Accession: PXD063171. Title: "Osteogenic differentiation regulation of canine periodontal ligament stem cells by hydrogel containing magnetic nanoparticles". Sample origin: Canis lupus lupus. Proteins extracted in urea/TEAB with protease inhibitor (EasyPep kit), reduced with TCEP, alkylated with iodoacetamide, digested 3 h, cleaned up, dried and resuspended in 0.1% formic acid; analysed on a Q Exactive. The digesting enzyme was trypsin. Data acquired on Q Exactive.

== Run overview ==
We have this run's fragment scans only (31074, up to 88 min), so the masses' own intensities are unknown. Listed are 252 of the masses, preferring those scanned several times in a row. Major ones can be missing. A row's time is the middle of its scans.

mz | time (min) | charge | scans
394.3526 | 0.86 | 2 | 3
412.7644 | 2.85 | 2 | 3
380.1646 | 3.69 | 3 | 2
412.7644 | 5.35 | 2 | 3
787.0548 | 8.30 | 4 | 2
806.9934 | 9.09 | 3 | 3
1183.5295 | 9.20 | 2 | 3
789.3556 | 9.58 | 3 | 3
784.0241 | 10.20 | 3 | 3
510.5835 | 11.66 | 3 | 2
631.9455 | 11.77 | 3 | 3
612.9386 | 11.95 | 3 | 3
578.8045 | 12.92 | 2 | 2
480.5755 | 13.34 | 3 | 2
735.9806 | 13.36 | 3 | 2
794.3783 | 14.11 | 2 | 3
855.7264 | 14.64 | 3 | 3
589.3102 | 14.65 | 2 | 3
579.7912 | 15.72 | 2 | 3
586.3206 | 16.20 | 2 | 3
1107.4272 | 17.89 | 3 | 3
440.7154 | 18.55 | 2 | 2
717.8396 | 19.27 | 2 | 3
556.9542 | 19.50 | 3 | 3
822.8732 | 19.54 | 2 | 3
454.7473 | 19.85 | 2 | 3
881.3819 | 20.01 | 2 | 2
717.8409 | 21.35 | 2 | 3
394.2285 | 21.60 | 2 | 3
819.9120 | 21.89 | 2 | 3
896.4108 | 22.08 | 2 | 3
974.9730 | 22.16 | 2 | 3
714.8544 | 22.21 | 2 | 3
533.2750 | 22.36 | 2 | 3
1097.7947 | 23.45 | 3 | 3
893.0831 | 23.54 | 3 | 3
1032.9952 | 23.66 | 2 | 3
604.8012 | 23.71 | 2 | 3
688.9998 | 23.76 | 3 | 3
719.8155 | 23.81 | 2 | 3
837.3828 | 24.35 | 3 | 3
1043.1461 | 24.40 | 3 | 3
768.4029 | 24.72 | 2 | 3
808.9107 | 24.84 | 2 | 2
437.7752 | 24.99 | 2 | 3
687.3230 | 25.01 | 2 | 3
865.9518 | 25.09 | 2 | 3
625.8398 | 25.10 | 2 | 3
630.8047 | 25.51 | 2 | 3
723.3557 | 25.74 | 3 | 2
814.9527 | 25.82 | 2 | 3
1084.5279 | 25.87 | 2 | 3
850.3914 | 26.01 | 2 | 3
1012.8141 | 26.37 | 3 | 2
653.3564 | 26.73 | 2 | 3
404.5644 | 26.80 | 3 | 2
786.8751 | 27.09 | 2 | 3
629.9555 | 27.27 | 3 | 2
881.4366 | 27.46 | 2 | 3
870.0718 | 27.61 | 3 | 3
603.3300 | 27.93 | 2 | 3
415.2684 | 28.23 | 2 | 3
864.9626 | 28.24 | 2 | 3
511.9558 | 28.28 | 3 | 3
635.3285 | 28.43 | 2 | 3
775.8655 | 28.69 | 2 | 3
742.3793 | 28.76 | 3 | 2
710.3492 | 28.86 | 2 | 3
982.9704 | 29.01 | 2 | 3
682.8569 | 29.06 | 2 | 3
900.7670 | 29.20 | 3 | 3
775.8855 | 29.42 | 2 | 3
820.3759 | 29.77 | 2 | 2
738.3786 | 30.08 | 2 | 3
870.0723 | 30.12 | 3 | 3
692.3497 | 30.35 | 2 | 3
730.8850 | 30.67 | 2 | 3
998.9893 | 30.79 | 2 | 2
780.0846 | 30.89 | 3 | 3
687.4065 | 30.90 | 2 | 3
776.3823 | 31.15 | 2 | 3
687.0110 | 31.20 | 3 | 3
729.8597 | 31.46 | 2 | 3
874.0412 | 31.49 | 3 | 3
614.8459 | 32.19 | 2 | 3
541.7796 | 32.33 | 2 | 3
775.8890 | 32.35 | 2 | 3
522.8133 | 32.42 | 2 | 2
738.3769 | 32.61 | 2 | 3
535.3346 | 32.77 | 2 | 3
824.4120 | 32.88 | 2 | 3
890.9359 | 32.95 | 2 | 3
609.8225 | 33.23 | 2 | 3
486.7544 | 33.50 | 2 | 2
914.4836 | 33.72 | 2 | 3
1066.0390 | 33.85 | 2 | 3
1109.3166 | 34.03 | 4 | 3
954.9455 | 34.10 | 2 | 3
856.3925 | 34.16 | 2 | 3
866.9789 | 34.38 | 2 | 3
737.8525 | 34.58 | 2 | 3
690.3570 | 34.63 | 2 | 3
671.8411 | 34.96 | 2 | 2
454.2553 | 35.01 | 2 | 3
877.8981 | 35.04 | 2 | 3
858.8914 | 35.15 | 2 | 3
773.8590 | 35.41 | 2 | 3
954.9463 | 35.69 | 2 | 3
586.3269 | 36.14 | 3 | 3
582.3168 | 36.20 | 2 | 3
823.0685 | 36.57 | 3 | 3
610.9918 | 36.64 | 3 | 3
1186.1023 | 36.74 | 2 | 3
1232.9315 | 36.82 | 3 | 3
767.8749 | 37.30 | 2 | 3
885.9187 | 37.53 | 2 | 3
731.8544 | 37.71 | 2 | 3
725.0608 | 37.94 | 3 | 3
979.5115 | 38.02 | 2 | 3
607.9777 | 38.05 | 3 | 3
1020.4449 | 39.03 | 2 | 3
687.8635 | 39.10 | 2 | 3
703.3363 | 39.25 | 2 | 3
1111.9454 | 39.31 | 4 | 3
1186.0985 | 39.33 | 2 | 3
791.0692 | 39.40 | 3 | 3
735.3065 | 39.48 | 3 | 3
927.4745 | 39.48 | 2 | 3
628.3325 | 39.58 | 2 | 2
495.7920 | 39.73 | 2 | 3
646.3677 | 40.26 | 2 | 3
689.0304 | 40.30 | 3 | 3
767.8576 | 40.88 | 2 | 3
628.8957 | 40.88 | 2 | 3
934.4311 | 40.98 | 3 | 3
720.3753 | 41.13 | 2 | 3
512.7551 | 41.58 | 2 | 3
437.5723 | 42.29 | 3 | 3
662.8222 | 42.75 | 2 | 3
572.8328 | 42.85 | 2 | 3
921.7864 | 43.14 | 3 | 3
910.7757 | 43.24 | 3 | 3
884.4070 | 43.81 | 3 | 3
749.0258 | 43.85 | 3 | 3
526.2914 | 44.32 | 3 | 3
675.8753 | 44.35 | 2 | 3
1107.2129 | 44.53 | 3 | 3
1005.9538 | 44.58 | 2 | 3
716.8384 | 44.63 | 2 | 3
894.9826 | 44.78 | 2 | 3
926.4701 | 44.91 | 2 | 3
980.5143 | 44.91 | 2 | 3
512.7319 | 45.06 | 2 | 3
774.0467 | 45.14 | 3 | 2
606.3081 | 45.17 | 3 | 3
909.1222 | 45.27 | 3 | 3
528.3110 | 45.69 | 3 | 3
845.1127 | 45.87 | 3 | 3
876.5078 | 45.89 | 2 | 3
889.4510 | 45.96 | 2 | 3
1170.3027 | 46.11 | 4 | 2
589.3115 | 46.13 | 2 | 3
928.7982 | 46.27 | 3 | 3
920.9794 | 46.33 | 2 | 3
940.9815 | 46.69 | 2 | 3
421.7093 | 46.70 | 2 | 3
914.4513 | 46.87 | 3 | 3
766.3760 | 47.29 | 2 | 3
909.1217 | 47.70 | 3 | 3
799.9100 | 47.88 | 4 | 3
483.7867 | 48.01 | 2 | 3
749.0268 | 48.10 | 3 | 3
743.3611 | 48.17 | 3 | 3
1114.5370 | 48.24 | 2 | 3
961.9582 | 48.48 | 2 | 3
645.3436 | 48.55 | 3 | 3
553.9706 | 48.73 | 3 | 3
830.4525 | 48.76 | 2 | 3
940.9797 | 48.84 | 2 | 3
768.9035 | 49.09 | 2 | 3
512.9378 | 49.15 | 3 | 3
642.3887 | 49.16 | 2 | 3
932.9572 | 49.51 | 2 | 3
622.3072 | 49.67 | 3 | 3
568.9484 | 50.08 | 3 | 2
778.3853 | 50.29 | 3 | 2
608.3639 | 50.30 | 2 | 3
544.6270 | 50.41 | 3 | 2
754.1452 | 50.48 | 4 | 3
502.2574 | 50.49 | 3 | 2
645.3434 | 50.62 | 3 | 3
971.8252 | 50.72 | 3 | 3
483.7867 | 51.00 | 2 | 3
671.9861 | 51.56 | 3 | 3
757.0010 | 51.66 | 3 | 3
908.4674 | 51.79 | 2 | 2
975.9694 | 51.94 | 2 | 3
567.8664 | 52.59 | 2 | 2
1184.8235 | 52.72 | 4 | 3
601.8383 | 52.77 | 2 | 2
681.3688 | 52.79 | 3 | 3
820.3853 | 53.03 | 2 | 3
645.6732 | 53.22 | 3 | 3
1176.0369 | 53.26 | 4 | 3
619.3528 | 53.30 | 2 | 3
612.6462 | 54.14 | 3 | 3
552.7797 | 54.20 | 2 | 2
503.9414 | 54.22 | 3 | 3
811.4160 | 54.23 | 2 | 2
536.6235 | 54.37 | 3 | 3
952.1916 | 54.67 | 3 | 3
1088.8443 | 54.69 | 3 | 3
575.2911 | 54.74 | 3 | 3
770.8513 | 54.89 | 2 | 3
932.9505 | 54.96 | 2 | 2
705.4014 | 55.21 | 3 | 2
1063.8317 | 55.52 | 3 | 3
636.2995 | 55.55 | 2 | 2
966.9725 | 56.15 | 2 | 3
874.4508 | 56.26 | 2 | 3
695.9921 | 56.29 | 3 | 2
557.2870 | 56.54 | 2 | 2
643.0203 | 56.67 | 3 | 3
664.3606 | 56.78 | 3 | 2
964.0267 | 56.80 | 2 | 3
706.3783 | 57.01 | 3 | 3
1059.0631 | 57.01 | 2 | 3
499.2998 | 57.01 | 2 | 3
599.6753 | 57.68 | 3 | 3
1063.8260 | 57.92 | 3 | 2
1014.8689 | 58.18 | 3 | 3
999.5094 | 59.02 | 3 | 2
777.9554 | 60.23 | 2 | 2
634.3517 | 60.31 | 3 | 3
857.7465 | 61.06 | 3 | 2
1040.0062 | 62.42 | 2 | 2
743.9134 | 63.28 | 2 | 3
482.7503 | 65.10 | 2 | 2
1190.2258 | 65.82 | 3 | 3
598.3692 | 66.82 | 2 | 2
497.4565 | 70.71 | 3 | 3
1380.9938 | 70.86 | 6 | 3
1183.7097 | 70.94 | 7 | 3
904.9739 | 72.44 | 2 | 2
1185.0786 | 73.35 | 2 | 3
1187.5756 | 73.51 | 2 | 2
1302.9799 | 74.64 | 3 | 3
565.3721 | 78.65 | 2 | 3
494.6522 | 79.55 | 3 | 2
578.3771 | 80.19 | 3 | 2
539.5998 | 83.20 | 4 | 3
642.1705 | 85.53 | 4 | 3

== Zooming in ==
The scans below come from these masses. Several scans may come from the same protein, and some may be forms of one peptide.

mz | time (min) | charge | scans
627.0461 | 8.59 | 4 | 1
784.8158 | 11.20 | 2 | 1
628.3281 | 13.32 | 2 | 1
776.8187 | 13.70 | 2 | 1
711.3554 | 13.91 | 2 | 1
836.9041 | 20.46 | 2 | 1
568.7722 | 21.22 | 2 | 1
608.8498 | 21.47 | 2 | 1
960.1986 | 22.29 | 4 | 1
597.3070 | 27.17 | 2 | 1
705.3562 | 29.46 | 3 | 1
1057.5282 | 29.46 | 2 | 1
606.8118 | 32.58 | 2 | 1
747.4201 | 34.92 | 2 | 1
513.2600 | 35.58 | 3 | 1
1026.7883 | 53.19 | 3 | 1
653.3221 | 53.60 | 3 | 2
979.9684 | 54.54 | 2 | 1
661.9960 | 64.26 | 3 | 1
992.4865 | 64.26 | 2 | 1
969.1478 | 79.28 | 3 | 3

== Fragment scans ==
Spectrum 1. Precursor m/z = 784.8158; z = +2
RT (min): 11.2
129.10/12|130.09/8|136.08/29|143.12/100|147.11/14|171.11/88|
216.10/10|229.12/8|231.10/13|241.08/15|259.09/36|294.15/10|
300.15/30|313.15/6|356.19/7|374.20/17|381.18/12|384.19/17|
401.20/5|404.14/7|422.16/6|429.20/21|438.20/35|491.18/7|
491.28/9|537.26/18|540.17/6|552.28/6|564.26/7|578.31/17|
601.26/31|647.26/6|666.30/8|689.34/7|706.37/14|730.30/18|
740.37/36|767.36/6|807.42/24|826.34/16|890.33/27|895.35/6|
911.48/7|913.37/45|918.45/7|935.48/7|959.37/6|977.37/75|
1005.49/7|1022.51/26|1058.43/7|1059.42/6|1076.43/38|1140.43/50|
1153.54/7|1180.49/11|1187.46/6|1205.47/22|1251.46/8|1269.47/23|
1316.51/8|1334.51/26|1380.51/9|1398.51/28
Leading candidate: AVEEYSC(cam)EYGSM(ox)K - high
Matched peaks: {"129.10": "y1-H2O+", "130.09": "y1-NH3+", "136.08": "imm. Y", "143.12": "a2+", "147.11": "y1+", "171.11": "b2+", "229.12": "int VE", "231.10": "int EE-CO", "241.08": "int EE-H2O", "259.09": "int EE", "294.15": "y2+", "300.15": "b3+", "374.20": "y4-CH4SO+", "381.18": "y3+", "401.20": "a4+", "404.14": "int EEY-H2O", "422.16": "int EEY", "429.20": "b4+", "438.20": "y4+", "537.26": "y5-CH4SO+", "540.17": "int EYSC(cam)", "601.26": "y5+", "666.30": "y6-CH4SO+", "730.30": "y6+", "826.34": "y7-CH4SO+", "890.33": "y7+", "913.37": "y8-CH4SO+", "977.37": "y8+", "1076.43": "y9-CH4SO+", "1140.43": "y9+", "1205.47": "y10-CH4SO+", "1251.46": "y10-H2O+", "1269.47": "y10+", "1334.51": "y11-CH4SO+", "1380.51": "y11-H2O+", "1398.51": "y11+"}

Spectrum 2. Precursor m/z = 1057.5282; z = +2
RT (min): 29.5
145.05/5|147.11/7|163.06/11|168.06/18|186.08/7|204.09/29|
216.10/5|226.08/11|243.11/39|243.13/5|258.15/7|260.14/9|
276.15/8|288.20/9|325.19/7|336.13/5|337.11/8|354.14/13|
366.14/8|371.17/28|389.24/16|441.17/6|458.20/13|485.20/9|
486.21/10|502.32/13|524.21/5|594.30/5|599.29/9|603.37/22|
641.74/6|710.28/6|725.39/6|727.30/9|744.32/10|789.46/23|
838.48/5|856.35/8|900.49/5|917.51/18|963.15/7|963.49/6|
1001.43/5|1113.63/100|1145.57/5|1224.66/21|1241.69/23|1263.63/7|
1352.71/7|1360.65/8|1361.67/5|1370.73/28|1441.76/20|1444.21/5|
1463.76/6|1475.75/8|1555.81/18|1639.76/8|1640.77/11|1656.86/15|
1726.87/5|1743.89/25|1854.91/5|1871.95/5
Leading candidate: NQQSTNAEQPVQWTLLEK - high
Matched peaks: {"147.11": "y1+", "216.10": "int QS", "226.08": "b2-NH3+", "243.11": "b2+", "243.13": "int LE", "258.15": "y2-H2O+", "276.15": "y2+", "325.19": "int QPV", "354.14": "b3-NH3+", "371.17": "b3+", "389.24": "y3+", "441.17": "b4-NH3+", "458.20": "b4+", "502.32": "y4+", "603.37": "y5+", "725.39": "int PVQWTL", "727.30": "b7-NH3+", "744.32": "b7+", "789.46": "y6+", "900.49": "y7-NH3+", "917.51": "y7+", "1001.43": "b9+", "1113.63": "y9+", "1224.66": "y10-NH3+", "1241.69": "y10+", "1352.71": "y11-H2O+", "1370.73": "y11+", "1441.76": "y12+", "1555.81": "y13+", "1656.86": "y14+", "1726.87": "y15-NH3+", "1743.89": "y15+", "1854.91": "y16-NH3+", "1871.95": "y16+"}

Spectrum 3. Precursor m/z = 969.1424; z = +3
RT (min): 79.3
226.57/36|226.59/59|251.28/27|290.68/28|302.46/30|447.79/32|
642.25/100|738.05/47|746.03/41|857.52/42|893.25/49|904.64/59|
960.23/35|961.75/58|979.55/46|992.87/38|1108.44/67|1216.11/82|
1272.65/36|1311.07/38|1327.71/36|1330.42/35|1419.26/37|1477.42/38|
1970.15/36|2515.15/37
Leading candidate: unidentified

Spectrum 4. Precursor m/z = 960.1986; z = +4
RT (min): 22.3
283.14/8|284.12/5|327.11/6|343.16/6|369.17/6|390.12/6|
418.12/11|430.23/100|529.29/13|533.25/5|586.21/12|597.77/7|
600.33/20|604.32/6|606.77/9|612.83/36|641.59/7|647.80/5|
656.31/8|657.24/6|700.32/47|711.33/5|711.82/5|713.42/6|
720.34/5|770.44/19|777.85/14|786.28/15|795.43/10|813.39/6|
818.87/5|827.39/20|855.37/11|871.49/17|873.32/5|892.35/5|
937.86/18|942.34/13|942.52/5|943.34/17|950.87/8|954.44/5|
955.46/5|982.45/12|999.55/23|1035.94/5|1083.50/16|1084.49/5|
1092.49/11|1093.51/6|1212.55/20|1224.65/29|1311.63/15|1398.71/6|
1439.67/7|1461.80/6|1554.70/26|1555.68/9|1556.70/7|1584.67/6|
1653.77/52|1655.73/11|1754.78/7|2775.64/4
Leading candidate: GLRDEEPGQTEVQDVPC(cam)C(cam)PAAESSPQGATGLAVPDAK selected as M+1 - high
Matched peaks: {"283.14": "int PGQ", "284.12": "int EPG", "343.16": "int VQD", "369.17": "int PAAE", "418.12": "int PC(cam)C(cam)", "430.23": "y4+", "529.29": "y5+", "533.25": "b10-H2O++", "586.21": "int PC(cam)C(cam)PA", "597.77": "b11-H2O++", "600.33": "y6+", "604.32": "y13-NH3++", "606.77": "b11++", "612.83": "y13++", "647.80": "b12-NH3++", "656.31": "b12++", "657.24": "int PC(cam)C(cam)PAA", "700.32": "b6+", "711.33": "b13-H2O++", "711.82": "b13-NH3++", "713.42": "y7+", "720.34": "b13++", "770.44": "y8+", "777.85": "b14++", "818.87": "b15-NH3++", "827.39": "b15++", "871.49": "y9+", "942.52": "y10+", "955.46": "precursor-H2O++++", "982.45": "b9+", "999.55": "y11+", "1035.94": "b18++", "1083.50": "b10+", "1084.49": "b19++", "1092.49": "y22++", "1212.55": "b11+", "1224.65": "y13+", "1311.63": "b12+", "1398.71": "y15+", "1439.67": "b13+", "1554.70": "b14+", "1653.77": "b15+"}

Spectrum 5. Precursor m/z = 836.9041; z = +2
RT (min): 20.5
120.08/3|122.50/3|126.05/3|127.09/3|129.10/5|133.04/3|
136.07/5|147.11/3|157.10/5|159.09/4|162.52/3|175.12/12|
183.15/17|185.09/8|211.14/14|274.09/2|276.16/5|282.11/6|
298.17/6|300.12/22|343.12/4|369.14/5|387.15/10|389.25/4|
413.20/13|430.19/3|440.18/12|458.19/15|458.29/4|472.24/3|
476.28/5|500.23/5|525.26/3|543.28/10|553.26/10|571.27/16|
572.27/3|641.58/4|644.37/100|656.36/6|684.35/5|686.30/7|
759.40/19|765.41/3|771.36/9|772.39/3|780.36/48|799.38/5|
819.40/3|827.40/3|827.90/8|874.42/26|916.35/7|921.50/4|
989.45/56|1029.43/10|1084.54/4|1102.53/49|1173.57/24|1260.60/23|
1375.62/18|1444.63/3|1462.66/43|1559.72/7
Leading candidate: LPSDSALDDDPASLTR - high
Matched peaks: {"157.10": "int PS-CO", "175.12": "y1+", "183.15": "a2+", "185.09": "int PS", "211.14": "b2+", "276.16": "y2+", "282.11": "int PSD-H2O", "298.17": "b3+", "300.12": "int PSD", "387.15": "int PSDS", "389.25": "y3+", "413.20": "b4+", "458.19": "int PSDSA", "472.24": "a5+", "476.28": "y4+", "500.23": "b5+", "543.28": "a6+", "553.26": "b6-H2O+", "571.27": "b6+", "644.37": "y6+", "656.36": "a7+", "684.35": "b7+", "759.40": "y7+", "771.36": "y15-H2O++", "780.36": "y15++", "799.38": "b8+", "827.90": "precursor-H2O++", "874.42": "y8+", "989.45": "y9+", "1029.43": "b10+", "1102.53": "y10+", "1173.57": "y11+", "1260.60": "y12+", "1375.62": "y13+", "1462.66": "y14+", "1559.72": "y15+"}

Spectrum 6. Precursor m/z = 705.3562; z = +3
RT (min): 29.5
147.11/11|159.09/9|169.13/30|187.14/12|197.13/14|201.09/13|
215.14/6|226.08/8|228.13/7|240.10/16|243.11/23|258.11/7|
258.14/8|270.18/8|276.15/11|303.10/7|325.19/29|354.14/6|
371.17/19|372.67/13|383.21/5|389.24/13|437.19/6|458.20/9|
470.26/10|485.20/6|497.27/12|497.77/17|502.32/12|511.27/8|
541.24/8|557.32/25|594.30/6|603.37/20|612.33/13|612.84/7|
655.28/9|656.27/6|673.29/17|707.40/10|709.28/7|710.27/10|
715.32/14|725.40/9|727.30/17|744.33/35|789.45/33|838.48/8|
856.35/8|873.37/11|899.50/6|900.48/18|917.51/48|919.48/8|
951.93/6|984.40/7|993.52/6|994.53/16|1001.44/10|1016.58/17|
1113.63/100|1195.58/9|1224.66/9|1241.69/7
Same neutral mass as scan 2, in a different charge state and at about the same time. Recurring here: that scan's y2+, y3+, y4+, y5+, y6+, y7+, y9+ and y10+.
Leading candidate: NQQSTNAEQPVQWTLLEK - high
Matched peaks: {"147.11": "y1+", "159.09": "imm. W", "169.13": "int PV-CO", "187.14": "int TL-CO", "197.13": "int PV", "201.09": "int AE", "215.14": "int TL", "226.08": "b2-NH3+", "228.13": "int VQ", "240.10": "int EQ-H2O", "243.11": "b2+", "258.11": "int EQ", "258.14": "y2-H2O+", "276.15": "y2+", "325.19": "int QPV", "354.14": "b3-NH3+", "371.17": "b3+", "389.24": "y3+", "458.20": "b4+", "502.32": "y4+", "511.27": "int PVQW", "541.24": "b5-H2O+", "557.32": "y9++", "603.37": "y5+", "612.84": "y10-NH3++", "655.28": "b6-H2O+", "656.27": "b6-NH3+", "673.29": "b6+", "725.40": "int PVQWTL", "727.30": "b7-NH3+", "744.33": "b7+", "789.45": "y6+", "856.35": "b8-NH3+", "873.37": "b8+", "899.50": "y7-H2O+", "900.48": "y7-NH3+", "917.51": "y7+", "984.40": "b9-NH3+", "1001.44": "b9+", "1016.58": "y8+", "1113.63": "y9+", "1224.66": "y10-NH3+", "1241.69": "y10+"}

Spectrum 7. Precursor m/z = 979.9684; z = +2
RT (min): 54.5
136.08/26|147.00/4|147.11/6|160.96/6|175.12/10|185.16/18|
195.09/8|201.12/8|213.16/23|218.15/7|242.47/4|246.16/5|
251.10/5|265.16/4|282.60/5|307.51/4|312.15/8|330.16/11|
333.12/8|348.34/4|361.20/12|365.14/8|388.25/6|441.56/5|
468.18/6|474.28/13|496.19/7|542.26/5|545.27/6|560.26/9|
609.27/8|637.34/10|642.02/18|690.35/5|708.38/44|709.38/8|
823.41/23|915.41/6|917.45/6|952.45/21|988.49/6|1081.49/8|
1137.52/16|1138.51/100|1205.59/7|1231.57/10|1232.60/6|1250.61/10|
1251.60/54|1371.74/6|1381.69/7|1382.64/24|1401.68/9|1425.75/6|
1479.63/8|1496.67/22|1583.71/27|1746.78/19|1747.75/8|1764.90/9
Leading candidate: VLYSNMLGEEN(deam)AYLWR - high
Matched peaks: {"136.08": "imm. Y", "175.12": "y1+", "185.16": "a2+", "213.16": "b2+", "251.10": "int YS", "333.12": "int SNM", "361.20": "y2+", "365.14": "int YSN", "474.28": "y3+", "496.19": "int YSNM", "560.26": "b5-NH3+", "637.34": "y4+", "708.38": "y5+", "823.41": "y6+", "952.45": "y7+", "1081.49": "y8+", "1138.51": "y9+", "1251.60": "y10+", "1382.64": "y11+", "1479.63": "y12-NH3+", "1496.67": "y12+", "1583.71": "y13+", "1746.78": "y14+"}

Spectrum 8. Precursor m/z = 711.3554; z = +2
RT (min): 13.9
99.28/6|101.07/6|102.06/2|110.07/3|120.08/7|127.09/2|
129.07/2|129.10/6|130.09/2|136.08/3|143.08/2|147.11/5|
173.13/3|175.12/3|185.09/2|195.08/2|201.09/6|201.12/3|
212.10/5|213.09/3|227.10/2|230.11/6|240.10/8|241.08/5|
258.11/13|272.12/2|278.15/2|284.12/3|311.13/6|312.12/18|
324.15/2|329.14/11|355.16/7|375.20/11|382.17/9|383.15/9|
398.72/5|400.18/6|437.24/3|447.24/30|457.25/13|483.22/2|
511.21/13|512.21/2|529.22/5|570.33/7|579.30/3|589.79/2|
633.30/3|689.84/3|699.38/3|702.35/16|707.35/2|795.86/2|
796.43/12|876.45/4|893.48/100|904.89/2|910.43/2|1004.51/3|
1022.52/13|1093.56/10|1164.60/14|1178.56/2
Leading candidate: QEAAEPPELPGQR - high
Matched peaks: {"101.07": "a1+", "102.06": "imm. E", "143.08": "int AA", "175.12": "y1+", "201.09": "int EA", "227.10": "int EP", "230.11": "a2+", "240.10": "b2-H2O+", "241.08": "b2-NH3+", "258.11": "b2+", "272.12": "int EAA", "311.13": "b3-H2O+", "312.12": "b3-NH3+", "324.15": "int EPP", "329.14": "b3+", "382.17": "b4-H2O+", "383.15": "b4-NH3+", "398.72": "y7++", "400.18": "b4+", "437.24": "int PPEL", "447.24": "y8++", "457.25": "y4+", "511.21": "b5-H2O+", "529.22": "b5+", "570.33": "y5+", "699.38": "y6+", "702.35": "precursor-H2O++", "796.43": "y7+", "876.45": "y8-NH3+", "893.48": "y8+", "1004.51": "y9-H2O+", "1022.52": "y9+", "1093.56": "y10+", "1164.60": "y11+"}

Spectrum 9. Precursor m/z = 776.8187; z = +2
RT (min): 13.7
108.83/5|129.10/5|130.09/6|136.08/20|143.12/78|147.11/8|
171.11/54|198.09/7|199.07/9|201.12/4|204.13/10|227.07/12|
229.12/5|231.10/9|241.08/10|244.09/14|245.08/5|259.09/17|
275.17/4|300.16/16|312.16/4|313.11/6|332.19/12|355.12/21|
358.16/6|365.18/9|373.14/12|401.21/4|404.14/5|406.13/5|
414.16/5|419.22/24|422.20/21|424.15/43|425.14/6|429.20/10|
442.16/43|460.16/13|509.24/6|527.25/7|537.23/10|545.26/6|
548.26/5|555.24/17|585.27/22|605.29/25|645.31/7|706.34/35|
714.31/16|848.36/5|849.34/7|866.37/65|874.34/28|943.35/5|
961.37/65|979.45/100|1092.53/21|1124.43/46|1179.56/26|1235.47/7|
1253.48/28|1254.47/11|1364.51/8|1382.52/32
Against scan 1, this peptide measures about 15.99 Da lighter. The peaks in common include that scan's b2+, b3+, b4+ and y1+. Shifted by that mass: that scan's y3+ to 365.18, y4+ to 422.20, y5+ to 585.27, y6+ to 714.31, y7+ to 874.34.
Leading candidate: AVEEYSC(cam)EYGSMK - high
Matched peaks: {"129.10": "y1-H2O+", "130.09": "y1-NH3+", "136.08": "imm. Y", "143.12": "a2+", "147.11": "y1+", "171.11": "b2+", "201.12": "int VE-CO", "229.12": "int VE", "231.10": "int EE-CO", "241.08": "int EE-H2O", "259.09": "int EE", "300.16": "b3+", "358.16": "int VEE", "365.18": "y3+", "422.20": "y4+", "429.20": "b4+", "585.27": "y5+", "714.31": "y6+", "874.34": "y7+", "961.37": "y8+", "1124.43": "y9+", "1235.47": "y10-H2O+", "1253.48": "y10+", "1364.51": "y11-H2O+", "1382.52": "y11+"}

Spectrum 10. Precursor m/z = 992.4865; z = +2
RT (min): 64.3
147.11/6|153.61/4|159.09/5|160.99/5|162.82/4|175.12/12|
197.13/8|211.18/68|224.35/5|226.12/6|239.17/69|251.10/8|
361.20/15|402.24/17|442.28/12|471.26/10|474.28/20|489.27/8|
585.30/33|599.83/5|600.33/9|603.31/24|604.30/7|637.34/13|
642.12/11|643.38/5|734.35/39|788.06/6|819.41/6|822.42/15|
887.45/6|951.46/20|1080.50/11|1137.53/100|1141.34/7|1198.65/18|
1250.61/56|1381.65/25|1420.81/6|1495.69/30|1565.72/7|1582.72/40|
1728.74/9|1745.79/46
Against scan 7, this peptide measures about 25.04 Da heavier. The peaks in common include scan 7's y1+, y2+, y3+ and y4+.
Leading candidate: (+26)-VLYSNMLGEENAYLWR - fairly high
Matched peaks: {"159.09": "imm. W", "175.12": "y1+", "211.18": "a2+", "239.17": "b2+", "251.10": "int YS", "361.20": "y2+", "402.24": "b3+", "471.26": "b4-H2O+", "474.28": "y3+", "489.27": "b4+", "585.30": "b5-H2O+", "603.31": "b5+", "637.34": "y4+", "734.35": "b6+", "822.42": "y6+", "951.46": "y7+", "1080.50": "y8+", "1137.53": "y9+", "1250.61": "y10+", "1381.65": "y11+", "1495.69": "y12+", "1582.72": "y13+", "1745.79": "y14+"}

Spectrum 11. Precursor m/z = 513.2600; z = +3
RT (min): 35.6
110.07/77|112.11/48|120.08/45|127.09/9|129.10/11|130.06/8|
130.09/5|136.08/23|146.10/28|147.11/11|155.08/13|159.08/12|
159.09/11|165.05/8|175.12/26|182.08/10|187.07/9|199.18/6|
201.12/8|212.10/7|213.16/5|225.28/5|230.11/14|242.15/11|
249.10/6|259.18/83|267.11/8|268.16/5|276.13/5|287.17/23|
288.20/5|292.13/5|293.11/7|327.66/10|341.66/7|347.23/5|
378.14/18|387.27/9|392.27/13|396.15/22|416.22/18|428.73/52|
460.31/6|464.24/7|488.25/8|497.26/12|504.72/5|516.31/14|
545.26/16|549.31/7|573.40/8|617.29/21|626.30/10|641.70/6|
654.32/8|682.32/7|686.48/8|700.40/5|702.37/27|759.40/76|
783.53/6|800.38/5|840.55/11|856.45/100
Leading candidate: (+26)-FLEEHPGGEEVLR - medium
Matched peaks: {"110.07": "imm. H", "120.08": "imm. F", "127.09": "int PG-CO", "146.10": "a1+", "155.08": "int PG", "159.08": "int GE-CO", "175.12": "y1+", "187.07": "int GE", "212.10": "int PGG", "213.16": "int VL", "249.10": "int EH-H2O", "259.18": "a2+", "267.11": "int EH", "287.17": "b2+", "288.20": "y2+", "341.66": "b5++", "378.14": "int EEH-H2O", "387.27": "y3+", "396.15": "int EEH", "416.22": "b3+", "428.73": "y8++", "488.25": "y9-H2O++", "497.26": "y9++", "516.31": "y4+", "545.26": "b4+", "617.29": "y11-H2O++", "626.30": "y11++", "654.32": "a5+", "682.32": "b5+", "702.37": "y6+", "759.40": "y7+", "856.45": "y8+"}

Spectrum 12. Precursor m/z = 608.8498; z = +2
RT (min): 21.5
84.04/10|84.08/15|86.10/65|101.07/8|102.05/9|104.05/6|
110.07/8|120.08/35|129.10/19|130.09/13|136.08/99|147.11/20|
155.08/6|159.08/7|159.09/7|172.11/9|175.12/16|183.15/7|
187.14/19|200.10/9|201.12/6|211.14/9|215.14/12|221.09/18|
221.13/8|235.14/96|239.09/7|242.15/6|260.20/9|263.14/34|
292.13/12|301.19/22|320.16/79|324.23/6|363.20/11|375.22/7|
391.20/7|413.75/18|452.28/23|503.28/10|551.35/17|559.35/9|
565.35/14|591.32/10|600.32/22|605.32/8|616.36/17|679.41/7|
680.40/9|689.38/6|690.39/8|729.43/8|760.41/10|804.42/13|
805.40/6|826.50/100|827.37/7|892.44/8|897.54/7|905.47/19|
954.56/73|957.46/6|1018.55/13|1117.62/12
Leading candidate: VYGAPLLQVEK - high
Matched peaks: {"84.04": "imm. E-H2O", "84.08": "imm. K-NH3", "86.10": "imm. L/I", "101.07": "imm. Q", "102.05": "imm. E", "129.10": "y1-H2O+", "130.09": "y1-NH3+", "136.08": "imm. Y", "147.11": "y1+", "183.15": "int PL-CO", "211.14": "int PL", "221.09": "int YG", "235.14": "a2+", "242.15": "int LQ", "263.14": "b2+", "292.13": "int YGA", "320.16": "b3+", "324.23": "int PLL", "363.20": "a4+", "375.22": "y3+", "391.20": "b4+", "413.75": "y7++", "452.28": "int PLLQ", "503.28": "y4+", "551.35": "int PLLQV", "616.36": "y5+", "680.40": "int PLLQVE", "826.50": "y7+", "897.54": "y8+", "954.56": "y9+", "1117.62": "y10+"}

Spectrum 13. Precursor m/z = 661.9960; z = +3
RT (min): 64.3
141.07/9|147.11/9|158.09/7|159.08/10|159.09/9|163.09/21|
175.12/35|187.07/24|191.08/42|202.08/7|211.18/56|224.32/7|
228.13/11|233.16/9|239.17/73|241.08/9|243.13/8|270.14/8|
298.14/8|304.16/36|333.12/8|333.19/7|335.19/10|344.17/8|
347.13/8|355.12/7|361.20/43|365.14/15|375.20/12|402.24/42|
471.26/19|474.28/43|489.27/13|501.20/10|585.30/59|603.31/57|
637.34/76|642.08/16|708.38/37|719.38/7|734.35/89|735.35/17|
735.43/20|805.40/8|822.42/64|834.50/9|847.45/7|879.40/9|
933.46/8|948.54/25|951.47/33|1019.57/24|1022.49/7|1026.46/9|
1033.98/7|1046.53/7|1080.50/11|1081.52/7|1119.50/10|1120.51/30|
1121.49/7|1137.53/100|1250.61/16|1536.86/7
Same neutral mass as scan 10, at another charge and at about the same time. Shared peaks include scan 10's y2+, y3+, y4+, y6+, y7+, y8+, y9+ and y10+.
Leading candidate: (+26)-VLYSNMLGEENAYLWR - fairly high
Matched peaks: {"158.09": "y1-NH3+", "159.08": "int GE-CO", "159.09": "imm. W", "175.12": "y1+", "187.07": "int GE", "202.08": "int SN", "211.18": "a2+", "239.17": "b2+", "333.12": "int SNM", "344.17": "y2-NH3+", "347.13": "int YSN-H2O", "361.20": "y2+", "365.14": "int YSN", "402.24": "b3+", "471.26": "b4-H2O+", "474.28": "y3+", "489.27": "b4+", "585.30": "b5-H2O+", "603.31": "b5+", "637.34": "y4+", "708.38": "y5+", "734.35": "b6+", "805.40": "y6-NH3+", "822.42": "y6+", "847.45": "b7+", "933.46": "y7-H2O+", "951.47": "y7+", "1080.50": "y8+", "1120.51": "y9-NH3+", "1137.53": "y9+", "1250.61": "y10+"}

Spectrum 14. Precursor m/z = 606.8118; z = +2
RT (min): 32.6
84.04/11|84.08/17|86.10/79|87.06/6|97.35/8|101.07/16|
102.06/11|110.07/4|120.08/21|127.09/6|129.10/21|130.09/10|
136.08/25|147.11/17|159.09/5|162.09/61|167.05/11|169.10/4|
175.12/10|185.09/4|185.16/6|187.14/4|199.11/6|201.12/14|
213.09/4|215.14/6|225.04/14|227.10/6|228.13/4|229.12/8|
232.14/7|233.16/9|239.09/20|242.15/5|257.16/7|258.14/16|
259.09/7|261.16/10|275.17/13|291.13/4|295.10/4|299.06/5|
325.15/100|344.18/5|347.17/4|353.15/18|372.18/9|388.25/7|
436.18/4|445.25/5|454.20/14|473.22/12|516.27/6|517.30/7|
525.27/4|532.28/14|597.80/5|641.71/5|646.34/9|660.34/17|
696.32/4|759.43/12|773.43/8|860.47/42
Leading candidate: (+26)-YYTLEEIQK - medium
Matched peaks: {"84.04": "imm. E-H2O", "84.08": "imm. K-NH3", "86.10": "imm. L/I", "101.07": "imm. Q", "102.06": "imm. E", "129.10": "y1-H2O+", "130.09": "y1-NH3+", "136.08": "imm. Y", "147.11": "y1+", "162.09": "a1+", "187.14": "int TL-CO", "215.14": "int TL", "242.15": "int IQ", "257.16": "y2-H2O+", "258.14": "y2-NH3+", "259.09": "int EE", "275.17": "y2+", "325.15": "a2+", "344.18": "int TLE", "353.15": "b2+", "372.18": "int LEE", "388.25": "y3+", "436.18": "b3-H2O+", "454.20": "b3+", "473.22": "int TLEE", "517.30": "y4+", "597.80": "precursor-H2O++", "646.34": "y5+", "696.32": "b5+", "759.43": "y6+", "860.47": "y7+"}

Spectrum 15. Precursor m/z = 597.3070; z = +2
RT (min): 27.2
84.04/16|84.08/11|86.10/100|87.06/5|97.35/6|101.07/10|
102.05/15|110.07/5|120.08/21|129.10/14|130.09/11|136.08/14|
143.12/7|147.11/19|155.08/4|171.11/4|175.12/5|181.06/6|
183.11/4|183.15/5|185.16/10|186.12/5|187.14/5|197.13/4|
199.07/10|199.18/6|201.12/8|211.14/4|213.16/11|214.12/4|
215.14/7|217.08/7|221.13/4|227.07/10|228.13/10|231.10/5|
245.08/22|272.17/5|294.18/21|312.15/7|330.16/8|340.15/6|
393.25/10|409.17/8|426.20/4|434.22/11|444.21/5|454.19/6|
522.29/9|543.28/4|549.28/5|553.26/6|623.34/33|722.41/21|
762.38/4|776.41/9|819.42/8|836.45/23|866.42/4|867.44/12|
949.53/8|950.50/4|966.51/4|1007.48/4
Leading candidate: EDLNVTEVFK - high
Matched peaks: {"84.04": "imm. E-H2O", "84.08": "imm. K-NH3", "86.10": "imm. L/I", "87.06": "imm. N", "102.05": "a1+", "120.08": "imm. F", "129.10": "y1-H2O+", "130.09": "y1-NH3+", "147.11": "y1+", "183.11": "int VT-H2O", "186.12": "int NV-CO", "201.12": "int VT", "214.12": "int NV", "217.08": "a2+", "227.07": "b2-H2O+", "228.13": "int LN", "231.10": "int TE", "245.08": "b2+", "294.18": "y2+", "330.16": "a3+", "340.15": "b3-H2O+", "393.25": "y3+", "444.21": "int NVTE", "454.19": "b4-H2O+", "522.29": "y4+", "553.26": "b5-H2O+", "623.34": "y5+", "722.41": "y6+", "819.42": "y7-NH3+", "836.45": "y7+", "949.53": "y8+"}

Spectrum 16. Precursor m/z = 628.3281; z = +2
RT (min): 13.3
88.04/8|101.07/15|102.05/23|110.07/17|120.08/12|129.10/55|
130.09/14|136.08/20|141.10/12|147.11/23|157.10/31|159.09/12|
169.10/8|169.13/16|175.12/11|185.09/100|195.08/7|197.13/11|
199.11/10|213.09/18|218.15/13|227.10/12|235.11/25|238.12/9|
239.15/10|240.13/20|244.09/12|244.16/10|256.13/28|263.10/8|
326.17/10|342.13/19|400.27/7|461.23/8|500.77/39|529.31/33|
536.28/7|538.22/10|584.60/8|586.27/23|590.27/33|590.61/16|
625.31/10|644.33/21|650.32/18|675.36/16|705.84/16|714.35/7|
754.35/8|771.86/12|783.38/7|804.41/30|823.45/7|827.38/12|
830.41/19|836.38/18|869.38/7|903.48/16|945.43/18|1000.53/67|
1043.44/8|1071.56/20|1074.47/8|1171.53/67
Leading candidate: SPAPVETLQDAK - high
Matched peaks: {"88.04": "imm. D", "101.07": "imm. Q", "102.05": "imm. E", "129.10": "y1-H2O+", "130.09": "y1-NH3+", "147.11": "y1+", "157.10": "a2+", "185.09": "b2+", "218.15": "y2+", "238.12": "b3-H2O+", "256.13": "b3+", "326.17": "int PVE", "461.23": "y4+", "500.77": "y9++", "536.28": "y10++", "675.36": "y6+", "804.41": "y7+", "903.48": "y8+", "1000.53": "y9+", "1071.56": "y10+"}

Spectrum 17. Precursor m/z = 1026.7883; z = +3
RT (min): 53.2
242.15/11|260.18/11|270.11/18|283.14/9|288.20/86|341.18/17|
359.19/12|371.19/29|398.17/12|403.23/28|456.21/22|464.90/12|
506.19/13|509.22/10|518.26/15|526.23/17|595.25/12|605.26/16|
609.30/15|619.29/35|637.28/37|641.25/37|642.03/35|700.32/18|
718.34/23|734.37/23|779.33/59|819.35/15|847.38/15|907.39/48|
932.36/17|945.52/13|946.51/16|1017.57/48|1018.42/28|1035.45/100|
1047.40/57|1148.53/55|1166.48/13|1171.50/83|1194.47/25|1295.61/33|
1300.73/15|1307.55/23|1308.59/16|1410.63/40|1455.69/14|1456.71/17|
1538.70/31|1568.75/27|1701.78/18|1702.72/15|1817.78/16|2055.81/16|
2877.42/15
Leading candidate: YDGSTIVPGDQGADYQDFIQQC(cam)TDDIR selected as M+1 - high
Matched peaks: {"242.15": "int IQ", "270.11": "int PGD", "288.20": "y2+", "359.19": "int GSTI", "398.17": "int PGDQ", "403.23": "y3+", "506.19": "b5-H2O+", "509.22": "y8-H2O++", "518.26": "y4+", "526.23": "int PGDQGA", "637.28": "b6+", "718.34": "b7-H2O+", "779.33": "y6+", "907.39": "y7+", "1018.42": "y8-NH3+", "1035.45": "y8+", "1148.53": "y9+", "1171.50": "y20++", "1295.61": "y10+", "1410.63": "y11+", "1538.70": "y12+", "1701.78": "y13+"}

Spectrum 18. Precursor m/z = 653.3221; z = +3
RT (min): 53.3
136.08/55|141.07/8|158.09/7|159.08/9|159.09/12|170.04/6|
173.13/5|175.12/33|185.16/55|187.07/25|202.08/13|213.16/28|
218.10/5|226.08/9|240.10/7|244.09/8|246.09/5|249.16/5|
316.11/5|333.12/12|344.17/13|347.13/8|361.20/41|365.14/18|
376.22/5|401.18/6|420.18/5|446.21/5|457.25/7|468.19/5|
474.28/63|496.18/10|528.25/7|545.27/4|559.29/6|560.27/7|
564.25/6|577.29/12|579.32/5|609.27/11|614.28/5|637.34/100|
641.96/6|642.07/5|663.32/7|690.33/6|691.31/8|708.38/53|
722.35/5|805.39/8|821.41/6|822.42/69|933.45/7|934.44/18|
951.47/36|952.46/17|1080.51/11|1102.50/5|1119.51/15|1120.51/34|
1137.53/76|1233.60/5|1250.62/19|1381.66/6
Relative to scan 7, this peptide measures about 0.98 Da lighter. The peaks in common include that scan's b2+, y1+, y2+, y3+, y4+ and y5+. Shifted by that mass: scan 7's y6+ to 822.42, y7+ to 951.47, y8+ to 1080.51, y9+ to 1137.53, y10+ to 1250.62.
Leading candidate: VLYSNMLGEENAYLWR - high
Matched peaks: {"136.08": "imm. Y", "158.09": "y1-NH3+", "159.08": "int GE-CO", "159.09": "imm. W", "175.12": "y1+", "185.16": "a2+", "187.07": "int GE", "202.08": "int SN", "213.16": "b2+", "218.10": "int NM-CO", "226.08": "int EN-H2O", "244.09": "int EN", "246.09": "int NM", "316.11": "int GEE", "333.12": "int SNM", "344.17": "y2-NH3+", "347.13": "int YSN-H2O", "361.20": "y2+", "365.14": "int YSN", "376.22": "b3+", "446.21": "int SNML", "457.25": "y3-NH3+", "474.28": "y3+", "496.18": "int YSNM", "528.25": "y13+++", "559.29": "b5-H2O+", "560.27": "b5-NH3+", "577.29": "b5+", "637.34": "y4+", "690.33": "b6-H2O+", "691.31": "b6-NH3+", "708.38": "y5+", "805.39": "y6-NH3+", "821.41": "b7+", "822.42": "y6+", "933.45": "y7-H2O+", "934.44": "y7-NH3+", "951.47": "y7+", "1080.51": "y8+", "1120.51": "y9-NH3+", "1137.53": "y9+", "1250.62": "y10+", "1381.66": "y11+"}

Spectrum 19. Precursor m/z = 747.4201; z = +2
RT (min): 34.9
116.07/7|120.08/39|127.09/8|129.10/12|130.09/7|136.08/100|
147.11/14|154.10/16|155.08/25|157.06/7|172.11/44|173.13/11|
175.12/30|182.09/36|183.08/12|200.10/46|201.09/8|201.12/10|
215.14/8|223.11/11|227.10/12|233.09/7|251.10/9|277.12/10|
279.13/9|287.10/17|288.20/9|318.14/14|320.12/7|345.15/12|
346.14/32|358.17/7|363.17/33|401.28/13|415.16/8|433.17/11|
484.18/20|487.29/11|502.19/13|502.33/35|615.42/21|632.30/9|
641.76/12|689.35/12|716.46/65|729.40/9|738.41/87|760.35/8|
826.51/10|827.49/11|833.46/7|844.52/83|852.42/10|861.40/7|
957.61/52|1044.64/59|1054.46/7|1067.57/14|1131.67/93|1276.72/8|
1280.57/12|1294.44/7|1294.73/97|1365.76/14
Leading candidate: QAYSSLQTITLLR - high
Matched peaks: {"136.08": "imm. Y", "172.11": "a2+", "173.13": "int SL-CO", "175.12": "y1+", "182.09": "b2-H2O+", "183.08": "b2-NH3+", "200.10": "b2+", "201.12": "int SL", "215.14": "int TI", "223.11": "int YS-CO", "233.09": "int YS-H2O", "251.10": "int YS", "288.20": "y2+", "345.15": "b3-H2O+", "346.14": "b3-NH3+", "363.17": "b3+", "401.28": "y3+", "433.17": "b4-NH3+", "502.33": "y4+", "615.42": "y5+", "632.30": "b6-H2O+", "716.46": "y6+", "738.41": "precursor-H2O++", "826.51": "y7-H2O+", "827.49": "y7-NH3+", "844.52": "y7+", "861.40": "b8-H2O+", "957.61": "y8+", "1044.64": "y9+", "1131.67": "y10+", "1276.72": "y11-H2O+", "1294.73": "y11+", "1365.76": "y12+"}

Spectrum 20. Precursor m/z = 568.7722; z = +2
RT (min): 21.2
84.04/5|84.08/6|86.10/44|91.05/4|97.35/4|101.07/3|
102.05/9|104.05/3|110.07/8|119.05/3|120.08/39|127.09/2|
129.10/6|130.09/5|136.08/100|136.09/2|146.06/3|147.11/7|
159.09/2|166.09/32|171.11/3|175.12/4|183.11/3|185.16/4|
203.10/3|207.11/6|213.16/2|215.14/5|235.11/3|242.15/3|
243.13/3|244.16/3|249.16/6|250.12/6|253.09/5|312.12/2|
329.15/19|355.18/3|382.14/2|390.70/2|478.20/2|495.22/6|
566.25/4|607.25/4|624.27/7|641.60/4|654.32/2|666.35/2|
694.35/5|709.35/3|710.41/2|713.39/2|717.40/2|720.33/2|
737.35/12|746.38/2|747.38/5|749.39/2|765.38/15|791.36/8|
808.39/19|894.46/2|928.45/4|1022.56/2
Leading candidate: unassigned

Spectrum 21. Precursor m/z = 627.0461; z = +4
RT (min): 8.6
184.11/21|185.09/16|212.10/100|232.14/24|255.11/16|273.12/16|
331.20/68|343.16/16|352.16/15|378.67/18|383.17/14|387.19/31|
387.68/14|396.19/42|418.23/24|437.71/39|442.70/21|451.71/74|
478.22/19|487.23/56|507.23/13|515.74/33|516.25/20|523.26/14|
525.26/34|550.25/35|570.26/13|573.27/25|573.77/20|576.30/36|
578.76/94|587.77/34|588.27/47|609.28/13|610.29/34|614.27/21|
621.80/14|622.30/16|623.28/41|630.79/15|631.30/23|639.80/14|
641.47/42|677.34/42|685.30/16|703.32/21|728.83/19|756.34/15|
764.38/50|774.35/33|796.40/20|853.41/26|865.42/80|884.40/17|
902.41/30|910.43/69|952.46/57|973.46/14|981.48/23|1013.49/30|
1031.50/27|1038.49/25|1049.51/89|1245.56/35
Leading candidate: EHAHIDAQAGSGAPNPSTSTSASPSK - high
Matched peaks: {"184.11": "int PN-CO", "185.09": "int PS", "212.10": "int PN", "273.12": "int AGSG", "331.20": "y3+", "343.16": "b6-H2O++", "352.16": "b6++", "378.67": "b7-H2O++", "387.68": "b7++", "418.23": "y4+", "442.70": "b8-H2O++", "451.71": "b8++", "478.22": "b9-H2O++", "487.23": "b9++", "507.23": "b10-NH3++", "515.74": "b10++", "525.26": "y11++", "550.25": "b11-H2O++", "573.27": "y12-H2O++", "573.77": "y12-NH3++", "576.30": "y6+", "578.76": "b12-H2O++", "587.77": "b12++", "588.27": "b12++ isotope", "614.27": "b13-H2O++", "621.80": "y13-H2O++", "622.30": "y13-NH3++", "623.28": "b13++", "677.34": "y7+", "685.30": "b6-H2O+", "703.32": "b6+", "728.83": "b15++", "756.34": "b7-H2O+", "764.38": "y8+", "774.35": "b7+", "865.42": "y9+", "884.40": "b8-H2O+", "902.41": "b8+", "952.46": "y10+", "973.46": "b9+", "1031.50": "y11-H2O+", "1049.51": "y11+", "1245.56": "b13+"}

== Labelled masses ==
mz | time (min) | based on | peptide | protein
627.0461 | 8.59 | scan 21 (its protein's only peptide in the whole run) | EHAHIDAQAGSGAPNPSTSTSASPSK | SIRT2 (rests on one peptide)
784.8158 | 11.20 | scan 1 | AVEEYSC(cam)EYGSM(ox)K | SLC25A3
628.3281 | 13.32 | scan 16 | SPAPVETLQDAK | LRR binding FLII interacting protein 1 (A0A8C0T4W0)
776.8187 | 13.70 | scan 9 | AVEEYSC(cam)EYGSMK | SLC25A3
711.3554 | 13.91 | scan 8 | QEAAEPPELPGQR | LRR binding FLII interacting protein 1 (A0A8C0T4W0)
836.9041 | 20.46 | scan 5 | LPSDSALDDDPASLTR | MGAT1
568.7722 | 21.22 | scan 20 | unknown | -
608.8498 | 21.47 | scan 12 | VYGAPLLQVEK | MGAT1
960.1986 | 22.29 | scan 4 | GLRDEEPGQTEVQDVPC(cam)C(cam)PAAESSPQGATGLAVPDAK selected as M+1 | LRR binding FLII interacting protein 1 (A0A8C0T4W0)
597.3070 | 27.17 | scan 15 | EDLNVTEVFK | RAB23
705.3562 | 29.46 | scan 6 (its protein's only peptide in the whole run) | NQQSTNAEQPVQWTLLEK | CD99 (rests on one peptide)
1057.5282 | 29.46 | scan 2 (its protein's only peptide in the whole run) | NQQSTNAEQPVQWTLLEK | CD99 (rests on one peptide)
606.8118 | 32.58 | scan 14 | (+26)-YYTLEEIQK (uncertain) | Cytochrome b5 (A0A8I3PRB6), if the peptide is right
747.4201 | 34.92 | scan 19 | QAYSSLQTITLLR | NPR3
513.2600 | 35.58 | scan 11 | (+26)-FLEEHPGGEEVLR (uncertain) | Cytochrome b5 (A0A8I3PRB6), if the peptide is right
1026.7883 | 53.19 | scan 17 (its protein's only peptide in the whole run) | YDGSTIVPGDQGADYQDFIQQC(cam)TDDIR selected as M+1 | COTL1 (rests on one peptide)
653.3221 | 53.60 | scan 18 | VLYSNMLGEENAYLWR | SLC25A3
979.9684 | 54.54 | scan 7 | VLYSNMLGEEN(deam)AYLWR | SLC25A3
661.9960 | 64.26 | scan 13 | (+26)-VLYSNMLGEENAYLWR | SLC25A3
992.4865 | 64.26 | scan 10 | (+26)-VLYSNMLGEENAYLWR | SLC25A3
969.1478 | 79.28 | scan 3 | unknown | -

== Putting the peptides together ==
- Scans 1, 7, 9, 10, 13 and 18: 2 peptides of Solute carrier family 25 member 3 (SLC25A3, A0A8C0P0S3). These scans cover residues 50-62 and 145-160 of its 361 residues.
- Scans 4, 8 and 16: 3 peptides of LRR binding FLII interacting protein 1 (A0A8C0T4W0). These scans cover residues 843-855, 871-907 and 946-957 of its 1167 residues.
- Scans 5 and 12: 2 peptides of Alpha-1,3-mannosyl-glycoprotein 2-beta-N-acetylglucosaminyltransferase (MGAT1, A0A8P0TRE4). These scans cover residues 37-52 and 364-374 of its 447 residues.